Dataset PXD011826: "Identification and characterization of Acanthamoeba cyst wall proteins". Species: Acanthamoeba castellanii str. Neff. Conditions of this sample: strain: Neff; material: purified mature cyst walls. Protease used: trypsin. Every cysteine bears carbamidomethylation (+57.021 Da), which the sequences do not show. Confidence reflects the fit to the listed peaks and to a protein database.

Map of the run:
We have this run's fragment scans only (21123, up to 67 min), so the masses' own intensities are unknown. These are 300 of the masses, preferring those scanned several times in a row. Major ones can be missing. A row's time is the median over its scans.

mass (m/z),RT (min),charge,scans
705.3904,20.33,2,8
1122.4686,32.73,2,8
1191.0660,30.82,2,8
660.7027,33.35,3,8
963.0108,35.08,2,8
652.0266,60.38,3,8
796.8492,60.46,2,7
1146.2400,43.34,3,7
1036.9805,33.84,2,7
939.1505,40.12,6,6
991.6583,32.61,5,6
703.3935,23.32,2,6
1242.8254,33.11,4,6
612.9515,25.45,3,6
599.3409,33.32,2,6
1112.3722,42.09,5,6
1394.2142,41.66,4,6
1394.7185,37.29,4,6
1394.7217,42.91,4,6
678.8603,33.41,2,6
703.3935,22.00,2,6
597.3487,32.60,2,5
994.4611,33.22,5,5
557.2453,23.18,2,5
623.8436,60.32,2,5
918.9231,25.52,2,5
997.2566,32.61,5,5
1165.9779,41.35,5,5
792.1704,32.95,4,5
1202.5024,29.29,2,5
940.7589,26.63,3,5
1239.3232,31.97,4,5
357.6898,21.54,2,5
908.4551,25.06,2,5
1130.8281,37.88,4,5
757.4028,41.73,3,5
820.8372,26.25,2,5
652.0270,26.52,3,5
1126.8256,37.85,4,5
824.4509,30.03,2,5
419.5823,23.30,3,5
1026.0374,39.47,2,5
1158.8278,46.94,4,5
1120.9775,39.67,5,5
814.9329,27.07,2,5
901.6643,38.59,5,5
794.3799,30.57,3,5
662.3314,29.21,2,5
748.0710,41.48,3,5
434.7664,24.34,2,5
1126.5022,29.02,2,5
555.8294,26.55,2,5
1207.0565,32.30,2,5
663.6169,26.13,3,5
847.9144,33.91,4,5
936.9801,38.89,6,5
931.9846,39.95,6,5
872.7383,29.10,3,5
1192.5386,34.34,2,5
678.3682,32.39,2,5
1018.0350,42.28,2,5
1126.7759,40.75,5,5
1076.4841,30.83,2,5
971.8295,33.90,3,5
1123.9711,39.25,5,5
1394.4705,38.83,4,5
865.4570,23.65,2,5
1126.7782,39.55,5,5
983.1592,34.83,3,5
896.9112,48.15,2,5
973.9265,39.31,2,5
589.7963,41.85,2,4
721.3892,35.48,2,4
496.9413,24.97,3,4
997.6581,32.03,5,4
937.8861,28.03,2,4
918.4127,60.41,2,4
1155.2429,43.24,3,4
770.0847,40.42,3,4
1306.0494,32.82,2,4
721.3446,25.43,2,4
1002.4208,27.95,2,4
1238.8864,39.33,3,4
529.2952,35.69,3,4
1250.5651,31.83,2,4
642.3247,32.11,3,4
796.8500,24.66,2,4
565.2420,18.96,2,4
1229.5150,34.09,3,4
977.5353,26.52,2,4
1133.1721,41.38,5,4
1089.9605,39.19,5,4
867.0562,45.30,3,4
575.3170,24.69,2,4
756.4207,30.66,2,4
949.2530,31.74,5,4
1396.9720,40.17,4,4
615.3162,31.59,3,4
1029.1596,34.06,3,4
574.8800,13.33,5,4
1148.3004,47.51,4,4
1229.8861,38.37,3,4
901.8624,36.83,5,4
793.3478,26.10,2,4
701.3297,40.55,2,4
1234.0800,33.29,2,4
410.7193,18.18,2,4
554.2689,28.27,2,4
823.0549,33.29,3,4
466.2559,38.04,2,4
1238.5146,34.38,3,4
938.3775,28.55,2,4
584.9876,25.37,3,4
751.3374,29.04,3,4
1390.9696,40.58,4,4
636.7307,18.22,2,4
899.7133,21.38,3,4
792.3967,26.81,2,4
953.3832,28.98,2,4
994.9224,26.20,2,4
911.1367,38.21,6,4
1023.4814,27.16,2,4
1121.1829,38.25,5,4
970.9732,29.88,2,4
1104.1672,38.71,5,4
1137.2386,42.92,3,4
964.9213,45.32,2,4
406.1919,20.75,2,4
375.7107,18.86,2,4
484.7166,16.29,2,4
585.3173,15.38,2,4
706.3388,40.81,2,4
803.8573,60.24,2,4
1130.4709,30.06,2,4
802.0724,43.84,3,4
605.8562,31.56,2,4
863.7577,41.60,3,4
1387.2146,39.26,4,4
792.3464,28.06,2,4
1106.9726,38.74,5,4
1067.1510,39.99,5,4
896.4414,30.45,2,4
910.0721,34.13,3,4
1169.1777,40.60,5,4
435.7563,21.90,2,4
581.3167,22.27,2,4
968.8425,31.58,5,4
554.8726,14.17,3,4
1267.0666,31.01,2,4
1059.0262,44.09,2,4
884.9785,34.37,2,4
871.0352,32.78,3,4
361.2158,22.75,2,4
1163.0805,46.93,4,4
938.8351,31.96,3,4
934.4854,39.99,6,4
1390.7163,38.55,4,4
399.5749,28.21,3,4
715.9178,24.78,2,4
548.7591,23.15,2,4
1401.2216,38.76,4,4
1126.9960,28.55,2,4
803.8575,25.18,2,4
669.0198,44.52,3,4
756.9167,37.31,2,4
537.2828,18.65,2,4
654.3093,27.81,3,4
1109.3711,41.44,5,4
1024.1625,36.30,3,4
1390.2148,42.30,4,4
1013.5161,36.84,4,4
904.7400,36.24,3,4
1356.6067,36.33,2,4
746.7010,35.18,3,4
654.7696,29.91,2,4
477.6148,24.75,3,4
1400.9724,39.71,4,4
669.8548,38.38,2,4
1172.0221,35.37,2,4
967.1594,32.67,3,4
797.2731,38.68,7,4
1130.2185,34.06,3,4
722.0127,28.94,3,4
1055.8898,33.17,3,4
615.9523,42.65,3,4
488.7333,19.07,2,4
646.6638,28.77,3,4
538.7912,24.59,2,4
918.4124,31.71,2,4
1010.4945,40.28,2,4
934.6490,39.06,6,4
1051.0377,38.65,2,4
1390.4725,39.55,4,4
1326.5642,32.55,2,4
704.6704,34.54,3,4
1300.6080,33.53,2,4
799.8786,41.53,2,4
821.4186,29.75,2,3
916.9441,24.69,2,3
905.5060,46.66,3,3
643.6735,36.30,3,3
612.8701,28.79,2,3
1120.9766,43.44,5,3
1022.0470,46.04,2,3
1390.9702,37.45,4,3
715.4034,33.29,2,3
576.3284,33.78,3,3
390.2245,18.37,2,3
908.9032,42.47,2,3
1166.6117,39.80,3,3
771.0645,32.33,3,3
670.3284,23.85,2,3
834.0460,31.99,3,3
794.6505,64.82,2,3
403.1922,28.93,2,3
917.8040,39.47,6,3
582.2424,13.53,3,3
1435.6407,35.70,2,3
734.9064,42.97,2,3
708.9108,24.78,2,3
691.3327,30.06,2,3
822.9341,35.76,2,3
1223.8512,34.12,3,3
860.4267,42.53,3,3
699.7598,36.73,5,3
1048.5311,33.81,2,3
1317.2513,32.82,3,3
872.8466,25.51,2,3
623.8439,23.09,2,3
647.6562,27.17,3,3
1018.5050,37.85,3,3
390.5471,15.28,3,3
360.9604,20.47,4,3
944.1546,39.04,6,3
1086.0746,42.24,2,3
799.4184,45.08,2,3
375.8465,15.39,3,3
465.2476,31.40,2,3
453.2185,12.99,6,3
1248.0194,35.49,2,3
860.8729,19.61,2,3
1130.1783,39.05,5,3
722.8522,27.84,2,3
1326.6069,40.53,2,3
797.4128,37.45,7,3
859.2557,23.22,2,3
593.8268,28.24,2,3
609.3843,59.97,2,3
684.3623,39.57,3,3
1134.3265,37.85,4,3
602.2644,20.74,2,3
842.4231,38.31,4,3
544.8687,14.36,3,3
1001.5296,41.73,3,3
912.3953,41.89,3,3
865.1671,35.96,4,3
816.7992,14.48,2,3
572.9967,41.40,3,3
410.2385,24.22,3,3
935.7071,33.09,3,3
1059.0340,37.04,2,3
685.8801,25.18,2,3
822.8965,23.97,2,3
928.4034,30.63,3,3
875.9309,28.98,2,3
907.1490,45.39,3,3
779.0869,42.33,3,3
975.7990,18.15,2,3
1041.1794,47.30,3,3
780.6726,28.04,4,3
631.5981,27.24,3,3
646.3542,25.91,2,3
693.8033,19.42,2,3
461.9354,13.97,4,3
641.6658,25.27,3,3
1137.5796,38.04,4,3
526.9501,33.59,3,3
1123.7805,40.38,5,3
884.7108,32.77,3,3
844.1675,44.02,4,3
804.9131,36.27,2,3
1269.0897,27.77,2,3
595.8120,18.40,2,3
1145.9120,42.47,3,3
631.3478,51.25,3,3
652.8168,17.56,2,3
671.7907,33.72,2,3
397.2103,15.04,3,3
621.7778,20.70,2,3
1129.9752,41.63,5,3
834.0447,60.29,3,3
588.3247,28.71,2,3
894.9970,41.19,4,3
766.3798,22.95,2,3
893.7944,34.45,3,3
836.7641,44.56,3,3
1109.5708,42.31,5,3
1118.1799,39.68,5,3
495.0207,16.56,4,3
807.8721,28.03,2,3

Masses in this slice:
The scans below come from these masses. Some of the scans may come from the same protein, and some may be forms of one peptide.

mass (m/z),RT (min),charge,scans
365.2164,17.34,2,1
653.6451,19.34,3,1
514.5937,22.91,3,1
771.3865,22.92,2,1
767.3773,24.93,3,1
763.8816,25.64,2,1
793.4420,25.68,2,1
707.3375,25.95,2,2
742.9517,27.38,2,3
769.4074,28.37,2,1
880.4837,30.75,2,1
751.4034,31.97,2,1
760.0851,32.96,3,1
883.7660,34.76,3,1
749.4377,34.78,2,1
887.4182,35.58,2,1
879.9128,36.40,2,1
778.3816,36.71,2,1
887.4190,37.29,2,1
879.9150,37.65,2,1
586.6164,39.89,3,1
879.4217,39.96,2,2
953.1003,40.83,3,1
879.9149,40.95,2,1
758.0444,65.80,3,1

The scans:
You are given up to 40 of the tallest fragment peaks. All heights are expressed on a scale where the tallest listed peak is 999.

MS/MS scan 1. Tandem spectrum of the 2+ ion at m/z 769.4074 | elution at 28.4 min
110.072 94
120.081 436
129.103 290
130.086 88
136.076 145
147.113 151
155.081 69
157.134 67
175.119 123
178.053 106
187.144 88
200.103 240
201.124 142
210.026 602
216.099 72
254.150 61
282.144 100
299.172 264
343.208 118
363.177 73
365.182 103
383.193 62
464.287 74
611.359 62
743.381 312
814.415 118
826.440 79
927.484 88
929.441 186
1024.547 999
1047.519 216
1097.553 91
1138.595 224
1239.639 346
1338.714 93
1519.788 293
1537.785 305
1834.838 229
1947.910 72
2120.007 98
Peak identities: 147.113 is y1 +K | 464.287 is y4 +FAV | 611.359 is y5 +F | 826.440 is y7 +NT | 1024.547 is y9 +PT | 1138.595 is y10 +N | 1239.639 is y11 +T | 1338.714 is y12 +V | 200.103 is b2 +QA | 299.172 is b3 +V | 129.103 is y1-H2O | 130.086 is y1-NH3 | 282.144 is b3-NH3 | 383.193 is b4-NH3 | 201.124 is int(VT) | 216.099 is int(TN) | 120.081 is imm(F)
Peptide call: QAVTNPTNTFFAVK, 99%

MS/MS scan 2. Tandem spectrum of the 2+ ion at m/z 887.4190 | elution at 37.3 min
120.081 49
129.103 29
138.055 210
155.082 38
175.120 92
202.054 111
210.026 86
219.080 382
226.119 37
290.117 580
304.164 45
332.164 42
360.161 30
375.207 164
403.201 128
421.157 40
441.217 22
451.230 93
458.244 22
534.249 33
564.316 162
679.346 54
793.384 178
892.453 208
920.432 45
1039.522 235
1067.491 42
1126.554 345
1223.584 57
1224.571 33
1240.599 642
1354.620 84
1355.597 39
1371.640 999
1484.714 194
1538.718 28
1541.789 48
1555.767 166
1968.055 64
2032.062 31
Peak identities: 175.120 is y1 +R | 304.164 is y2 +E | 451.230 is y3 +F | 564.316 is y4 +I | 679.346 is y5 +D | 793.384 is y6 +N | 892.453 is y7 +V | 1039.522 is y8 +F | 1126.554 is y9 +S | 1240.599 is y10 +N | 1371.640 is y11 +M | 1484.714 is y12 +I | 1555.767 is y13 +A | 219.080 is b2 +AM(ox) | 290.117 is b3 +A | 403.201 is b4 +I | 1354.620 is y11-NH3 | 155.082 is b2-CH4SO | 226.119 is b3-CH4SO | 375.207 is a4 | 332.164 is int(M(ox)AI) | 120.081 is imm(F)
Peptide call: AM(ox)AIMNSFVNDIFER, 99%

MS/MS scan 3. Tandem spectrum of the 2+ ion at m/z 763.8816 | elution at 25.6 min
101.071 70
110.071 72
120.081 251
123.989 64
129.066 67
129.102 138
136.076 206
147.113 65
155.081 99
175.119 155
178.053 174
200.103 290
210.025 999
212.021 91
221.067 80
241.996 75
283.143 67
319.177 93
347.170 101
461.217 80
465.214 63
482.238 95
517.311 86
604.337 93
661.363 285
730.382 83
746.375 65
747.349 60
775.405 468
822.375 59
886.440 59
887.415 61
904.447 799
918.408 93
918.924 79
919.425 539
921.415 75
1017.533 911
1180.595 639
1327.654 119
Peak identities: 175.119 is y1 +R | 517.311 is y5 | 604.337 is y6 +S | 661.363 is y7 +G | 775.405 is y8 +N | 904.447 is y9 +E | 1017.533 is y10 +L | 1180.595 is y11 +Y | 1327.654 is y12 +F | 129.066 is b2 +GA | 200.103 is b3 +A | 347.170 is b4 +F | 886.440 is y9-H2O | 887.415 is y9-NH3 | 101.071 is a2 | 319.177 is a4 | 120.081 is imm(F) | 136.076 is imm(Y)
Peptide call: GAAFYLENGSGTIAR, 99%

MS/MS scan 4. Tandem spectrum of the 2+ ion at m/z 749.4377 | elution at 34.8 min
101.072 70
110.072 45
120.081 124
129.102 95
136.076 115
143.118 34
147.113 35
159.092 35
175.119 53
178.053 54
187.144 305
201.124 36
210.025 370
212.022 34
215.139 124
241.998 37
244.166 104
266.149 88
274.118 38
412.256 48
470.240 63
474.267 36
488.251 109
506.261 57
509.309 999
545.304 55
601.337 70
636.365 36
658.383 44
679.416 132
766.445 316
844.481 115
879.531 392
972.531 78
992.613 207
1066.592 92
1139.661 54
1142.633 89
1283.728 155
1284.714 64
Peak identities: 147.113 is y1 +K | 244.166 is y2 +P | 412.256 is y4 +PA | 509.309 is y5 +P | 679.416 is y7 +GI | 766.445 is y8 +S | 879.531 is y9 +L | 992.613 is y10 +I | 1283.728 is y13 +GSF | 215.139 is b2 +TL | 506.261 is b5 +GSF | 129.102 is y1-H2O | 488.251 is b5-H2O | 601.337 is b6-H2O | 187.144 is a2 | 201.124 is int(LS) | 266.149 is int(PPA) | 120.081 is imm(F)
Peptide call: TLGSFILSGIPPAPK, 99%

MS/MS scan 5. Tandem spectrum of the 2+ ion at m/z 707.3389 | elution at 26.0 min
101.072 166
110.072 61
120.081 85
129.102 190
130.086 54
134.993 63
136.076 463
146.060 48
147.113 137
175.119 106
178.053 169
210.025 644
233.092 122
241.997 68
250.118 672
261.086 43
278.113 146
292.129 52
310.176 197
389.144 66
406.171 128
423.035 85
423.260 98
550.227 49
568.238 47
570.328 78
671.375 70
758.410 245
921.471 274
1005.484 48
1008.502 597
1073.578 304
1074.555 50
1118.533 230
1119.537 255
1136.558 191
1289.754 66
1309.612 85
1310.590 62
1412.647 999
Peak identities: 147.113 is y1 +K | 310.176 is y2 +Y | 423.260 is y3 +I | 570.328 is y4 +F | 671.375 is y5 +T | 758.410 is y6 +S | 921.471 is y7 +Y | 1008.502 is y8 +S | 1136.558 is y9 +Q | 278.113 is b2 +NY | 406.171 is b3 +Q | 129.102 is y1-H2O | 130.086 is y1-NH3 | 1119.537 is y9-NH3 | 261.086 is b2-NH3 | 389.144 is b3-NH3 | 250.118 is a2 | 292.129 is int(YQ) | 101.072 is imm(Q) | 120.081 is imm(F) | 136.076 is imm(Y)
Peptide call: NYQSYSTFIYK, 99%

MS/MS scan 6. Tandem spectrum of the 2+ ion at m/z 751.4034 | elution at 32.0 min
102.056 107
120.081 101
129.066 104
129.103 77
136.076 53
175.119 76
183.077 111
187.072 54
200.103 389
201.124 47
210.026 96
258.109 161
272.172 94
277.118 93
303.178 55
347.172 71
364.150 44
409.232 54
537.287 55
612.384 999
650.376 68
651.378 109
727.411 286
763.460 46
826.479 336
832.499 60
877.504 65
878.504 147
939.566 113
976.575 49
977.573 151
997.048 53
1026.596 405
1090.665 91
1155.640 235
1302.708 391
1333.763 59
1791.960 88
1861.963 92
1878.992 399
Peak identities: 175.119 is y1 +R | 303.178 is y2 +Q | 612.384 is y5 +PLV | 727.411 is y6 +D | 826.479 is y7 +V | 939.566 is y8 +L | 1026.596 is y9 +S | 1155.640 is y10 +E | 1302.708 is y11 +F | 200.103 is b2 +AQ | 347.172 is b3 +F | 183.077 is b2-NH3 | 201.124 is int(SL) | 277.118 is int(FE) | 364.150 is int(FES) | 102.056 is imm(E) | 120.081 is imm(F)
Peptide call: AQFESLVDPLVQR, 99%

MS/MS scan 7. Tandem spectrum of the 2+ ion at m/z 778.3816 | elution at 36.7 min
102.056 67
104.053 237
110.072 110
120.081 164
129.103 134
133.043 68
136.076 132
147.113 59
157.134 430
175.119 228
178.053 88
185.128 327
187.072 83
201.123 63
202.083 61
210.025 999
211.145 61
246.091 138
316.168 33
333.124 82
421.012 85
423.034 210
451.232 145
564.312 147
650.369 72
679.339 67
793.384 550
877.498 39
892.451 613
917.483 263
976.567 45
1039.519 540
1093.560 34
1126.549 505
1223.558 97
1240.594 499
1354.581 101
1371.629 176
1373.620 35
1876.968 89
Compared with scan 2, this peptide measures about 218.07 Da lighter. Recurring here: that scan's y4, y5, y6, y7, y8, y9, y10 and y11. Shifted by that mass: that scan's b4 to 185.128 (b2 here).
Peak identities: 175.119 is y1 +R | 451.232 is y3 +FE | 564.312 is y4 +I | 679.339 is y5 +D | 793.384 is y6 +N | 892.451 is y7 +V | 1039.519 is y8 +F | 1126.549 is y9 +S | 1240.594 is y10 +N | 1371.629 is y11 +M | 185.128 is b2 +AI | 316.168 is b3 +M | 1223.558 is y10-NH3 | 157.134 is a2 | 202.083 is int(NS) | 246.091 is int(MN) | 333.124 is int(MNS) | 102.056 is imm(E) | 104.053 is imm(M) | 120.081 is imm(F)
Peptide call: AIMNSFVNDIFER, 99%

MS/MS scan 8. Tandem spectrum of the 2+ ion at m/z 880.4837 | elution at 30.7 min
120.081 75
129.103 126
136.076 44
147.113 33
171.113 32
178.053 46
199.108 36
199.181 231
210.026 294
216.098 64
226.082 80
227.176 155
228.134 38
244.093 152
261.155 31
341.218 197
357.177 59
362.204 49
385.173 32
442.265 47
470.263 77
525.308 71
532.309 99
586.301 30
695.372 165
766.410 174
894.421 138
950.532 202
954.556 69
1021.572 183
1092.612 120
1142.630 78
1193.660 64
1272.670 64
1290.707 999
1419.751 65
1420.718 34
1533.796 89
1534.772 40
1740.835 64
Peak identities: 147.113 is y1 +K | 261.155 is y2 +N | 362.204 is y3 +T | 532.309 is y5 +GL | 695.372 is y6 +Y | 766.410 is y7 +A | 950.532 is y9 +AL | 1021.572 is y10 +A | 1092.612 is y11 +A | 1193.660 is y12 +T | 1290.707 is y13 +P | 1419.751 is y14 +E | 1533.796 is y15 +N | 227.176 is b2 +II | 341.218 is b3 +N | 470.263 is b4 +E | 129.103 is y1-H2O | 199.181 is a2 | 442.265 is a4 | 171.113 is int(GL) | 199.108 is int(PT) | 216.098 is int(TN) | 226.082 is int(NE-H2O) | 228.134 is int(IN) | 244.093 is int(NE) | 357.177 is int(INE) | 525.308 is int(PTAAAL) | 136.076 is imm(Y)
Peptide call: IINEPTAAALAYGLTNK, 99%

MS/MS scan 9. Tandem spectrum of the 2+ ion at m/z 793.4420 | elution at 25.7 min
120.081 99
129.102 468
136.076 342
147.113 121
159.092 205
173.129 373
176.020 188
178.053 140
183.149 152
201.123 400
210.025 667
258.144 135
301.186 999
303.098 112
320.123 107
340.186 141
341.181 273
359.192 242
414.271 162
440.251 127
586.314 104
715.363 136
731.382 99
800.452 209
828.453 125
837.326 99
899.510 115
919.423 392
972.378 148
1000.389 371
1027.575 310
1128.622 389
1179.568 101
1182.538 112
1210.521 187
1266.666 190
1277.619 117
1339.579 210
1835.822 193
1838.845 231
Peak identities: 147.113 is y1 +K | 301.186 is y3 +PG | 414.271 is y4 +I | 800.452 is y8 | 899.510 is y9 +V | 1027.575 is y11 +GA | 1128.622 is y12 +T | 201.123 is b2 +TV | 359.192 is b4 +TG | 129.102 is y1-H2O | 341.181 is b4-H2O | 440.251 is b5-H2O | 173.129 is a2 | 258.144 is int(VTG)
Peptide call: TVTGVTGAVSAEVIPGK, 95%

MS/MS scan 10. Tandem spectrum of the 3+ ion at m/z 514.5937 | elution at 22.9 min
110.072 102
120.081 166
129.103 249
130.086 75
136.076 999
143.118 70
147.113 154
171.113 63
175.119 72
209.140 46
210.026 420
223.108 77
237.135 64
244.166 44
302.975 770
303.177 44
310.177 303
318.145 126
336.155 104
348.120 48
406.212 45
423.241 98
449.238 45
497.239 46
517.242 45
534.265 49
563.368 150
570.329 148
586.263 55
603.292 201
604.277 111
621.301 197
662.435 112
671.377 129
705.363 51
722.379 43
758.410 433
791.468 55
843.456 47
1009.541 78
Relative to scan 5, the neutral mass is about 128.10 Da heavier. Recurring here: scan 5's y1, y2, y4, y5 and y6. Shifted by that mass: that scan's b2 to 406.212 (b3 here), b3 to 534.265 (b4 here).
Peak identities: 147.113 is y1 +K | 310.177 is y2 +Y | 570.329 is y4 +FI | 671.377 is y5 +T | 758.410 is y6 +S | 406.212 is b3 +KNY | 534.265 is b4 +Q | 621.301 is b5 +S | 129.103 is y1-H2O | 130.086 is y1-NH3 | 517.242 is b4-NH3 | 603.292 is b5-H2O | 604.277 is b5-NH3 | 318.145 is int(STF-H2O) | 336.155 is int(STF) | 449.238 is int(STFI) | 120.081 is imm(F) | 136.076 is imm(Y)
Peptide call: KNYQSYSTFIYK, 99%

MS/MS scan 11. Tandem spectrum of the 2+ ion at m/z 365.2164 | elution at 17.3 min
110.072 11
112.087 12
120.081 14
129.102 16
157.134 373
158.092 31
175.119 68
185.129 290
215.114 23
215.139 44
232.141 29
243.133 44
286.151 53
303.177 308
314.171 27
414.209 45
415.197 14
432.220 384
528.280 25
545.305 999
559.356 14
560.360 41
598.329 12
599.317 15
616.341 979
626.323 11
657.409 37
Peak identities: 175.119 is y1 +R | 232.141 is y2 +G | 303.177 is y3 +A | 432.220 is y4 +E | 545.305 is y5 +L | 616.341 is y6 +A | 185.129 is b2 +IA | 158.092 is y1-NH3 | 215.114 is y2-NH3 | 286.151 is y3-NH3 | 414.209 is y4-H2O | 415.197 is y4-NH3 | 528.280 is y5-NH3 | 598.329 is y6-H2O | 599.317 is y6-NH3 | 157.134 is a2 | 215.139 is int(LE-CO) | 243.133 is int(LE) | 314.171 is int(ALE) | 112.087 is imm(R-NH3)
Peptide call: IALEAGR, 99%

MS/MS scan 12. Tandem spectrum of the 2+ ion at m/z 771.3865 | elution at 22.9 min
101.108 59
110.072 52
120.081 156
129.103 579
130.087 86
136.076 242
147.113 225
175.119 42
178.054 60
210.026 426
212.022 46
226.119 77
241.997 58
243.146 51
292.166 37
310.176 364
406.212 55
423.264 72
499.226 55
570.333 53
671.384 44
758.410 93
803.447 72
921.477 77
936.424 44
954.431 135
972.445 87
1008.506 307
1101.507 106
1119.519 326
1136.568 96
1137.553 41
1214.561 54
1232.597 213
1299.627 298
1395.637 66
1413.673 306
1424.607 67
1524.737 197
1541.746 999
The same neutral mass as scan 10, in a different charge state and at about the same time. Shared peaks include that scan's b3, y1, y2, y4, y5 and y6.
Peak identities: 147.113 is y1 +K | 310.176 is y2 +Y | 423.264 is y3 +I | 570.333 is y4 +F | 671.384 is y5 +T | 758.410 is y6 +S | 921.477 is y7 +Y | 1008.506 is y8 +S | 1136.568 is y9 +Q | 1299.627 is y10 +Y | 1413.673 is y11 +N | 243.146 is b2 +KN | 406.212 is b3 +Y | 972.445 is b8 | 1119.519 is b9 +F | 1232.597 is b10 +I | 129.103 is y1-H2O | 130.087 is y1-NH3 | 292.166 is y2-H2O | 226.119 is b2-NH3 | 954.431 is b8-H2O | 1101.507 is b9-H2O | 101.108 is a1 | 120.081 is imm(F) | 136.076 is imm(Y)
Peptide call: KNYQSYSTFIYK, 99%

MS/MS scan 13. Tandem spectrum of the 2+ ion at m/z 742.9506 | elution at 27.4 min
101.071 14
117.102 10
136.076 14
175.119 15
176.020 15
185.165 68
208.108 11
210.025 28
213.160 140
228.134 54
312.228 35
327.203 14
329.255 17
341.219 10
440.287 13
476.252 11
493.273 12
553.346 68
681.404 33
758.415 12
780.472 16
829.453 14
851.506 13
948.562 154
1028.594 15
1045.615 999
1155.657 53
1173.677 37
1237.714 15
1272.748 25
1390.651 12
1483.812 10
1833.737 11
Peak identities: 175.119 is y1 +R | 553.346 is y5 | 681.404 is y6 +Q | 780.472 is y7 +V | 851.506 is y8 +A | 948.562 is y9 +P | 1045.615 is y10 +P | 1173.677 is y11 +Q | 1272.748 is y12 +V | 213.160 is b2 +IV | 312.228 is b3 +V | 440.287 is b4 +Q | 1028.594 is y10-NH3 | 185.165 is a2 | 228.134 is int(VQ) | 327.203 is int(VVQ) | 493.273 is int(PPAVQ) | 101.071 is imm(Q)
Peptide call: IVVQPPAVQPPALR, 99%

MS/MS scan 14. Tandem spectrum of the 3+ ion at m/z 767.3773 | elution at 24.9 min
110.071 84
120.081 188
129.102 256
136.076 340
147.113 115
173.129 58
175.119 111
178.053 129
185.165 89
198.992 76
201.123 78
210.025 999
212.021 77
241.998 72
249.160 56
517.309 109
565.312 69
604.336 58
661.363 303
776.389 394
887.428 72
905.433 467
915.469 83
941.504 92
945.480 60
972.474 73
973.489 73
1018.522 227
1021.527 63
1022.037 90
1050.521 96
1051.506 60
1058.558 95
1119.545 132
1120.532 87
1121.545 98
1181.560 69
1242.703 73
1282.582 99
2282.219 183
Compared with scan 3, the neutral mass is about 773.36 Da heavier. The peaks in common include that scan's y1, y5, y6 and y7.
Peak identities: 175.119 is y1 +R | 517.309 is y5 | 604.336 is y6 +S | 661.363 is y7 +G | 776.389 is y8 +N(deam) | 905.433 is y9 +E | 1018.522 is y10 +L | 201.123 is b2 +VT | 972.474 is b11 | 1119.545 is b12 +F | 887.428 is y9-H2O | 173.129 is a2 | 120.081 is imm(F) | 136.076 is imm(Y)
Peptide call: VTNSGADKGAAFYLEN(deam)GSGTIAR, 90%

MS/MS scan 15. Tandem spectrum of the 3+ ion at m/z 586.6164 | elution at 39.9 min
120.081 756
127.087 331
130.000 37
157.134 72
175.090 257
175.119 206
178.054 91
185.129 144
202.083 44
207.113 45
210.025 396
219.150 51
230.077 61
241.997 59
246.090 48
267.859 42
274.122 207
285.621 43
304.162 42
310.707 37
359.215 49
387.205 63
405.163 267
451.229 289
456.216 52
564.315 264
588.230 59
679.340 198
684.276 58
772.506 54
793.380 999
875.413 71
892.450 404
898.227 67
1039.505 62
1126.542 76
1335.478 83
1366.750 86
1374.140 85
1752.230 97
Relative to scan 2, this peptide measures about 16.00 Da lighter. Recurring here: that scan's y1, y2, y3, y4, y5, y6, y7 and y9. Shifted by that mass: scan 2's b3 to 274.122, b4 to 387.205.
Peak identities: 175.119 is y1 +R | 304.162 is y2 +E | 451.229 is y3 +F | 564.315 is y4 +I | 679.340 is y5 +D | 793.380 is y6 +N | 892.450 is y7 +V | 1126.542 is y9 +SF | 274.122 is b3 +AMA | 387.205 is b4 +I | 175.090 is a2 | 157.134 is int(AI-CO) | 185.129 is int(AI) | 202.083 is int(NS) | 230.077 is int(ND) | 246.090 is int(MN) | 120.081 is imm(F)
Peptide call: AMAIMNSFVNDIFER, 99%

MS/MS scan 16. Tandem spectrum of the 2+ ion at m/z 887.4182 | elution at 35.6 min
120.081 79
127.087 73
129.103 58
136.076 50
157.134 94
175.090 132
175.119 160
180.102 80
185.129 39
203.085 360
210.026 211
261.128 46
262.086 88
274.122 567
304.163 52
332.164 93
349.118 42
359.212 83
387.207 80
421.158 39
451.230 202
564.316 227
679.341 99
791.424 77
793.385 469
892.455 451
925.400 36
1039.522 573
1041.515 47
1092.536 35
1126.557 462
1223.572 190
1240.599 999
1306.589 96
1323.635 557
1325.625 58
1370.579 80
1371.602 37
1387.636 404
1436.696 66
The same precursor as scan 2, but 2 min earlier. A modification may sit on another residue here, which would move the fragments between the two sites. The peaks in common include scan 2's y3, y4, y5, y6, y7, y8, y9 and y10.
Peak identities: 175.119 is y1 +R | 304.163 is y2 +E | 451.230 is y3 +F | 564.316 is y4 +I | 679.341 is y5 +D | 793.385 is y6 +N | 892.455 is y7 +V | 1039.522 is y8 +F | 1126.557 is y9 +S | 1240.599 is y10 +N | 1387.636 is y11 +M(ox) | 203.085 is b2 +AM | 274.122 is b3 +A | 387.207 is b4 +I | 1223.572 is y10-NH3 | 1323.635 is y11-CH4SO | 1306.589 is b12-NH3 | 175.090 is a2 | 359.212 is a4 | 157.134 is int(AI-CO) | 185.129 is int(AI) | 261.128 is int(IM(ox)) | 262.086 is int(M(ox)N) | 332.164 is int(AIM(ox)) | 349.118 is int(M(ox)NS) | 120.081 is imm(F)
Peptide call: AMAIM(ox)NSFVNDIFER, 99%

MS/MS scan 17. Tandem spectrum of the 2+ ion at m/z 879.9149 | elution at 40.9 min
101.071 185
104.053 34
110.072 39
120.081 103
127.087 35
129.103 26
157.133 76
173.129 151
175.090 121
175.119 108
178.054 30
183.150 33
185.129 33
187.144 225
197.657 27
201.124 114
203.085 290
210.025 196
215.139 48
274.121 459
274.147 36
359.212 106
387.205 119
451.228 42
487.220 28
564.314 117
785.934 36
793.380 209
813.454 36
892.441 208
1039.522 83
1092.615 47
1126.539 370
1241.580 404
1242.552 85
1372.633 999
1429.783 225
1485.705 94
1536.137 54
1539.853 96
Relative to scan 15, this peptide measures about 0.99 Da heavier. Shared peaks include that scan's b3, b4, y1, y3, y4, y6, y7 and y9.
Peak identities: 175.119 is y1 +R | 451.228 is y3 +FE | 564.314 is y4 +I | 793.380 is y6 +ND | 892.441 is y7 +V | 1039.522 is y8 +F | 1126.539 is y9 +S | 1241.580 is y10 +N(deam) | 1372.633 is y11 +M | 1485.705 is y12 +I | 203.085 is b2 +AM | 274.121 is b3 +A | 387.205 is b4 +I | 175.090 is a2 | 359.212 is a4 | 157.133 is int(AI-CO) | 185.129 is int(AI) | 104.053 is imm(M) | 120.081 is imm(F)
Peptide call: AMAIMN(deam)SFVNDIFER, 99%

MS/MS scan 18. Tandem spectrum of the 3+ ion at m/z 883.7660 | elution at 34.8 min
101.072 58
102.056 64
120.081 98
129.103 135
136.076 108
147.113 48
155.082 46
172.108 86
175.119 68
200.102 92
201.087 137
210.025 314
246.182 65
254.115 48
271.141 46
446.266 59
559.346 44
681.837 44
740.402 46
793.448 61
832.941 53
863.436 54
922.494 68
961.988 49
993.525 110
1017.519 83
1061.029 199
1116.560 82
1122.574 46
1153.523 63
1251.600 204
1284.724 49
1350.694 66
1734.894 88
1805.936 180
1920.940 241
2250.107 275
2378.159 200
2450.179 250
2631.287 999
Peak identities: 147.113 is y1 +K | 246.182 is y2 +V | 446.266 is y4 +AE | 559.346 is y5 +L | 793.448 is y7 +AY | 922.494 is y8 +E | 993.525 is y9 +A | 1122.574 is y10 +E | 1251.600 is y11 +E | 1350.694 is y12 +V | 1734.894 is y16 | 1805.936 is y17 +A | 1920.940 is y18 +D | 1017.519 is y19^2 +L | 1061.029 is y20^2 +S | 2250.107 is y21 +E | 2450.179 is y23 +AE | 200.102 is b2 +QA | 271.141 is b3 +A | 129.103 is y1-H2O | 1116.560 is y21-H2O^2 | 254.115 is b3-NH3 | 1153.523 is b12-H2O | 101.072 is a1 | 172.108 is a2 | 201.087 is int(AE) | 102.056 is imm(E) | 136.076 is imm(Y)
Peptide call: QAAEESLDAAGQKVEEAEAYLAEVK, 99%

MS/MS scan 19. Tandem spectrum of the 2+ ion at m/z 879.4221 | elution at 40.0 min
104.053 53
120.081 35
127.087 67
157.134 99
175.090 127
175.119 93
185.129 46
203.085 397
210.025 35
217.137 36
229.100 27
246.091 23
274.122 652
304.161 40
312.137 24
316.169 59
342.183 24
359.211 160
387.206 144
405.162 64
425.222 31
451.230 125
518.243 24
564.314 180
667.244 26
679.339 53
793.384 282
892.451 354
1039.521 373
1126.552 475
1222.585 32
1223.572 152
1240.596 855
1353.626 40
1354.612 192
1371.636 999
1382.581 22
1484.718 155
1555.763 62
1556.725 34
The same neutral mass as scan 15, at another charge and at about the same time. Shared peaks include that scan's y1, y2, y3, y4, y5, y6, y7 and y9.
Peak identities: 175.119 is y1 +R | 304.161 is y2 +E | 451.230 is y3 +F | 564.314 is y4 +I | 679.339 is y5 +D | 793.384 is y6 +N | 892.451 is y7 +V | 1039.521 is y8 +F | 1126.552 is y9 +S | 1240.596 is y10 +N | 1371.636 is y11 +M | 1484.718 is y12 +I | 1555.763 is y13 +A | 203.085 is b2 +AM | 274.122 is b3 +A | 387.206 is b4 +I | 518.243 is b5 +M | 1222.585 is y10-H2O | 1223.572 is y10-NH3 | 1353.626 is y11-H2O | 1354.612 is y11-NH3 | 175.090 is a2 | 359.211 is a4 | 157.134 is int(AI-CO) | 185.129 is int(AI) | 246.091 is int(MN) | 316.169 is int(MAI) | 104.053 is imm(M) | 120.081 is imm(F)
Peptide call: AMAIMNSFVNDIFER, 99%

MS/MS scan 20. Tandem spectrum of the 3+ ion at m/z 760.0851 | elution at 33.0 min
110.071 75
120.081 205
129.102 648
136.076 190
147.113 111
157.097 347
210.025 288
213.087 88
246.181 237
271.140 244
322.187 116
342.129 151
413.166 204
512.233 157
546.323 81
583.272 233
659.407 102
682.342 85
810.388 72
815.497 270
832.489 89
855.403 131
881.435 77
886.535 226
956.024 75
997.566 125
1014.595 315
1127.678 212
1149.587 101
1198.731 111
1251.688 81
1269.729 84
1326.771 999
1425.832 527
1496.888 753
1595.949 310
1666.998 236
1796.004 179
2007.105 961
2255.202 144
Peak identities: 147.113 is y1 +K | 246.181 is y2 +V | 546.323 is y5 +KGD | 659.407 is y6 +L | 815.497 is y8 +GV | 886.535 is y9 +A | 1014.595 is y10 +Q | 1127.678 is y11 +I | 1326.771 is y14 +GAA | 1425.832 is y15 +V | 1496.888 is y16 +A | 1595.949 is y17 +V | 1666.998 is y18 +A | 956.024 is y20^2 +DE | 157.097 is b2 +GV | 271.140 is b3 +N | 997.566 is y10-NH3 | 129.102 is a2 | 213.087 is int(PD) | 342.129 is int(PDE) | 413.166 is int(PDEA) | 512.233 is int(PDEAV) | 583.272 is int(PDEAVA)
Peptide call: GVNPDEAVAVGAAIQAGVLKGDVK, 99%

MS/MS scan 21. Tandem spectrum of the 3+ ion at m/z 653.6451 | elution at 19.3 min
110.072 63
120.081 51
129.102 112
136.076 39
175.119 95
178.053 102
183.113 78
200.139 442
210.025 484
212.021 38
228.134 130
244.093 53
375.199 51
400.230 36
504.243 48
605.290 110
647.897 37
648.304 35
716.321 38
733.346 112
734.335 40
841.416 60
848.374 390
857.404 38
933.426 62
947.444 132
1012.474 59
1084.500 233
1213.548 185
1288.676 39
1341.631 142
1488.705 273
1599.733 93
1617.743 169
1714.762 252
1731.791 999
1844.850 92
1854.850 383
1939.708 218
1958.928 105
Peak identities: 175.119 is y1 +R | 375.199 is y3 +AE | 504.243 is y4 +E | 605.290 is y5 +T | 733.346 is y6 +Q | 848.374 is y7 +D | 947.444 is y8 +V | 1084.500 is y9 +H | 1213.548 is y10 +E | 1341.631 is y11 +K | 1488.705 is y12 +F | 1617.743 is y13 +E | 1731.791 is y14 +N | 228.134 is b2 +NL | 1012.474 is b8 | 716.321 is y6-NH3 | 1599.733 is y13-H2O | 1714.762 is y14-NH3 | 857.404 is b7-H2O | 200.139 is a2 | 1958.928 is parent | 244.093 is int(NE) | 110.072 is imm(H) | 120.081 is imm(F)
Peptide call: NLNEFKEHVDQTEAER, 99%

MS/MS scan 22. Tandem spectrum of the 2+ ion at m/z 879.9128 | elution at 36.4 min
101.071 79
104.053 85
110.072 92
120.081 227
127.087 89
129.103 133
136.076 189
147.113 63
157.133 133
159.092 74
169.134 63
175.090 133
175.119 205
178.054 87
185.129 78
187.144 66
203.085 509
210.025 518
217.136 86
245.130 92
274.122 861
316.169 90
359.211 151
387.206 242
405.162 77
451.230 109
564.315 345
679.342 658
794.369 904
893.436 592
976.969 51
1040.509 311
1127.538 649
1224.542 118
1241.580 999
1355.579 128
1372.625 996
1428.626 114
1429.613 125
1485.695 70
The same precursor as scan 17, but 5 min earlier. A modification may sit on another residue here, which would move the fragments between the two sites. Shared peaks include that scan's b3, b4, y1, y3, y4, y10, y11 and y12.
Peak identities: 175.119 is y1 +R | 451.230 is y3 +FE | 564.315 is y4 +I | 679.342 is y5 +D | 794.369 is y6 +N(deam) | 893.436 is y7 +V | 1040.509 is y8 +F | 1127.538 is y9 +S | 1241.580 is y10 +N | 1372.625 is y11 +M | 1485.695 is y12 +I | 203.085 is b2 +AM | 274.122 is b3 +A | 387.206 is b4 +I | 175.090 is a2 | 359.211 is a4 | 157.133 is int(AI-CO) | 185.129 is int(AI) | 217.136 is int(IM-CO) | 245.130 is int(IM) | 316.169 is int(MAI) | 104.053 is imm(M) | 120.081 is imm(F)
Peptide call: AMAIMNSFVN(deam)DIFER, 99%

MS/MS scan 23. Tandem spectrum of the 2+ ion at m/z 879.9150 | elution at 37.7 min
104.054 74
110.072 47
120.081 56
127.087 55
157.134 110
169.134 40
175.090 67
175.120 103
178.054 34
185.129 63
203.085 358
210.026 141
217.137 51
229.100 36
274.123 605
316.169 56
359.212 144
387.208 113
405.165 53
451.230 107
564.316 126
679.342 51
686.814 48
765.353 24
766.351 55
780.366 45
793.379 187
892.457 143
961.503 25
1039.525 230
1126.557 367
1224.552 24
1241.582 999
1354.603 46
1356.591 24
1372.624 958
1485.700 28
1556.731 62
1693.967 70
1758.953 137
Same precursor as scan 17, but 3 min earlier. Recurring here: scan 17's y4, y6, y7, y8, y9, y10, y11 and y12.
Peak identities: 175.120 is y1 +R | 451.230 is y3 +FE | 564.316 is y4 +I | 679.342 is y5 +D | 793.379 is y6 +N | 892.457 is y7 +V | 1039.525 is y8 +F | 1126.557 is y9 +S | 1241.582 is y10 +N(deam) | 1372.624 is y11 +M | 686.814 is y11^2 | 1485.700 is y12 +I | 203.085 is b2 +AM | 274.123 is b3 +A | 387.208 is b4 +I | 1224.552 is y10-NH3 | 1354.603 is y11-H2O | 175.090 is a2 | 359.212 is a4 | 157.134 is int(AI-CO) | 185.129 is int(AI) | 316.169 is int(MAI) | 104.054 is imm(M) | 120.081 is imm(F)
Peptide call: AMAIMN(deam)SFVNDIFER, 99%

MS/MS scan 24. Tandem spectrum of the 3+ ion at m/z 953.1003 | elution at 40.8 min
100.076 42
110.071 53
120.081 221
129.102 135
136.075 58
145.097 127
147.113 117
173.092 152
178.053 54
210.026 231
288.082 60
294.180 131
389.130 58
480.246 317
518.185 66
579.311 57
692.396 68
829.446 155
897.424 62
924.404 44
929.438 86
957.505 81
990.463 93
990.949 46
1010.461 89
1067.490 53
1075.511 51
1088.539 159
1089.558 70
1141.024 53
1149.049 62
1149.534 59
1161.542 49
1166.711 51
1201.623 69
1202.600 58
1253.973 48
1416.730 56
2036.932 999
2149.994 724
Peak identities: 147.113 is y1 +K | 294.180 is y2 +F | 480.246 is y4 +GE | 579.311 is y5 +V | 692.396 is y6 +L | 829.446 is y7 +H | 957.505 is y8 +Q | 1088.539 is y9 +M | 1201.623 is y10 +L | 1416.730 is y12 +NT | 897.424 is y15^2 +DFD | 990.463 is y17^2 +GE | 2036.932 is y18 +G | 2149.994 is y19 +L | 1075.511 is y19^2 | 1149.049 is y20^2 +F | 173.092 is b2 +AT | 129.102 is y1-H2O | 1010.461 is y18-NH3^2 | 145.097 is a2 | 288.082 is int(N(deam)GD) | 389.130 is int(TN(deam)GD) | 110.071 is imm(H) | 120.081 is imm(F)
Peptide call: ATN(deam)GDTFLGGEDFDNTLMQHLVGEFK, 90%

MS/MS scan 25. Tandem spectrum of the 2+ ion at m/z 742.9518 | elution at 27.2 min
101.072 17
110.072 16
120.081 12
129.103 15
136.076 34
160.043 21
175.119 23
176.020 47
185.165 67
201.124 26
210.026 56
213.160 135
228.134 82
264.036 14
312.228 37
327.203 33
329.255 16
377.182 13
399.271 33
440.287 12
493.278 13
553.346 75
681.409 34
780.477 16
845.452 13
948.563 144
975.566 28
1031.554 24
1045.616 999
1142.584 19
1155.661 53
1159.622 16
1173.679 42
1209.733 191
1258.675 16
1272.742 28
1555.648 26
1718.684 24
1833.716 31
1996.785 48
The same precursor as scan 13 and at about the same time. Shared peaks include scan 13's y1, y5, y6, y7, y9, y10, y11 and y12.
Peak identities: 175.119 is y1 +R | 553.346 is y5 | 681.409 is y6 +Q | 780.477 is y7 +V | 948.563 is y9 +PA | 1045.616 is y10 +P | 1173.679 is y11 +Q | 1272.742 is y12 +V | 213.160 is b2 +IV | 312.228 is b3 +V | 440.287 is b4 +Q | 185.165 is a2 | 228.134 is int(VQ) | 327.203 is int(VVQ) | 493.278 is int(PPAVQ) | 101.072 is imm(Q)
Peptide call: IVVQPPAVQPPALR, 99%

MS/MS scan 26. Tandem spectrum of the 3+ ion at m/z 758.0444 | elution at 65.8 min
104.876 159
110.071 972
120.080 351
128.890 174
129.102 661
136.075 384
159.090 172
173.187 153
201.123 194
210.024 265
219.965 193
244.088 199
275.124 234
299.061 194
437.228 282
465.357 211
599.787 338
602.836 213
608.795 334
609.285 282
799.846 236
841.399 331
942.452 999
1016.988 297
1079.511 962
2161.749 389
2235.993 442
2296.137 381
Peak identities: no ion series assigned
Peptide call: no peptide assigned

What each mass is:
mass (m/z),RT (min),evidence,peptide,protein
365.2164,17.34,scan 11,IALEAGR,Histone H2B (L8H4F8)
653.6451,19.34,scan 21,NLNEFKEHVDQTEAER,"Chaperone protein DnaK, putative (L8GVG9)"
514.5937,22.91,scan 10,KNYQSYSTFIYK,Histone H2B (L8H4F8)
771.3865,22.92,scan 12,KNYQSYSTFIYK,Histone H2B (L8H4F8)
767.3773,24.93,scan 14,VTNSGADKGAAFYLEN(deam)GSGTIAR,Polymorphic outer membrane protein (L8HCK8)
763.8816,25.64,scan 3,GAAFYLENGSGTIAR,Polymorphic outer membrane protein (L8HCK8)
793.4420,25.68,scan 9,TVTGVTGAVSAEVIPGK,Uncharacterized protein (L8HEB2)
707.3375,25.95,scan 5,NYQSYSTFIYK,Histone H2B (L8H4F8)
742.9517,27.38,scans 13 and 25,IVVQPPAVQPPALR,Uncharacterized protein (L8HEB2)
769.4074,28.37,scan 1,QAVTNPTNTFFAVK,"Chaperone protein DnaK, putative (L8GVG9)"
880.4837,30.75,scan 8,IINEPTAAALAYGLTNK,"Chaperone protein DnaK, putative (L8GVG9)"
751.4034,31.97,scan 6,AQFESLVDPLVQR,"Chaperone protein DnaK, putative (L8GVG9)"
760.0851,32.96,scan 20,GVNPDEAVAVGAAIQAGVLKGDVK,"Chaperone protein DnaK, putative (L8GVG9)"
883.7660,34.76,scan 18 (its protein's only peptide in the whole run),QAAEESLDAAGQKVEEAEAYLAEVK,"Protein tolA, putative (L8H2F2) (rests on one peptide)"
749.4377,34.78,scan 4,TLGSFILSGIPPAPK,"Chaperone protein DnaK, putative (L8GVG9)"
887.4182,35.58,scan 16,AMAIM(ox)NSFVNDIFER,Histone H2B (L8H4F8)
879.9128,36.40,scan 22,AMAIMNSFVN(deam)DIFER,Histone H2B (L8H4F8)
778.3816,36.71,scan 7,AIMNSFVNDIFER,Histone H2B (L8H4F8)
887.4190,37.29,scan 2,AM(ox)AIMNSFVNDIFER,Histone H2B (L8H4F8)
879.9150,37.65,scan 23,AMAIMN(deam)SFVNDIFER,Histone H2B (L8H4F8)
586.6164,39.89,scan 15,AMAIMNSFVNDIFER,Histone H2B (L8H4F8)
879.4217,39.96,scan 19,AMAIMNSFVNDIFER,Histone H2B (L8H4F8)
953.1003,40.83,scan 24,ATN(deam)GDTFLGGEDFDNTLMQHLVGEFK,"Chaperone protein DnaK, putative (L8GVG9)"
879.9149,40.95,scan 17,AMAIMN(deam)SFVNDIFER,Histone H2B (L8H4F8)
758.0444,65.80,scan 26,unlabelled,-

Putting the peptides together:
- Scans 1, 4, 6, 8, 20, 21 and 24: 7 peptides of Chaperone protein DnaK, putative (ACA1_058850, L8GVG9). These scans cover residues 96-109, 208-224, 256-281, 339-351, 400-423, 489-503 and 585-600 of its 669 residues.
- Scans 2, 5, 7, 10, 11, 12, 15, 16, 17, 19, 22 and 23: 5 peptides of Histone H2B (ACA1_265860, L8H4F8). These scans cover residues 61-72 and 87-108 of its 163 residues.
- Scans 3 and 14: 2 peptides of Polymorphic outer membrane protein (ACA1_068630, L8HCK8). These scans cover residues 151-173 of its 242 residues.
- Scans 9, 13 and 25: 2 peptides of Uncharacterized protein (ACA1_071420, L8HEB2). These scans cover residues 38-68 of its 272 residues.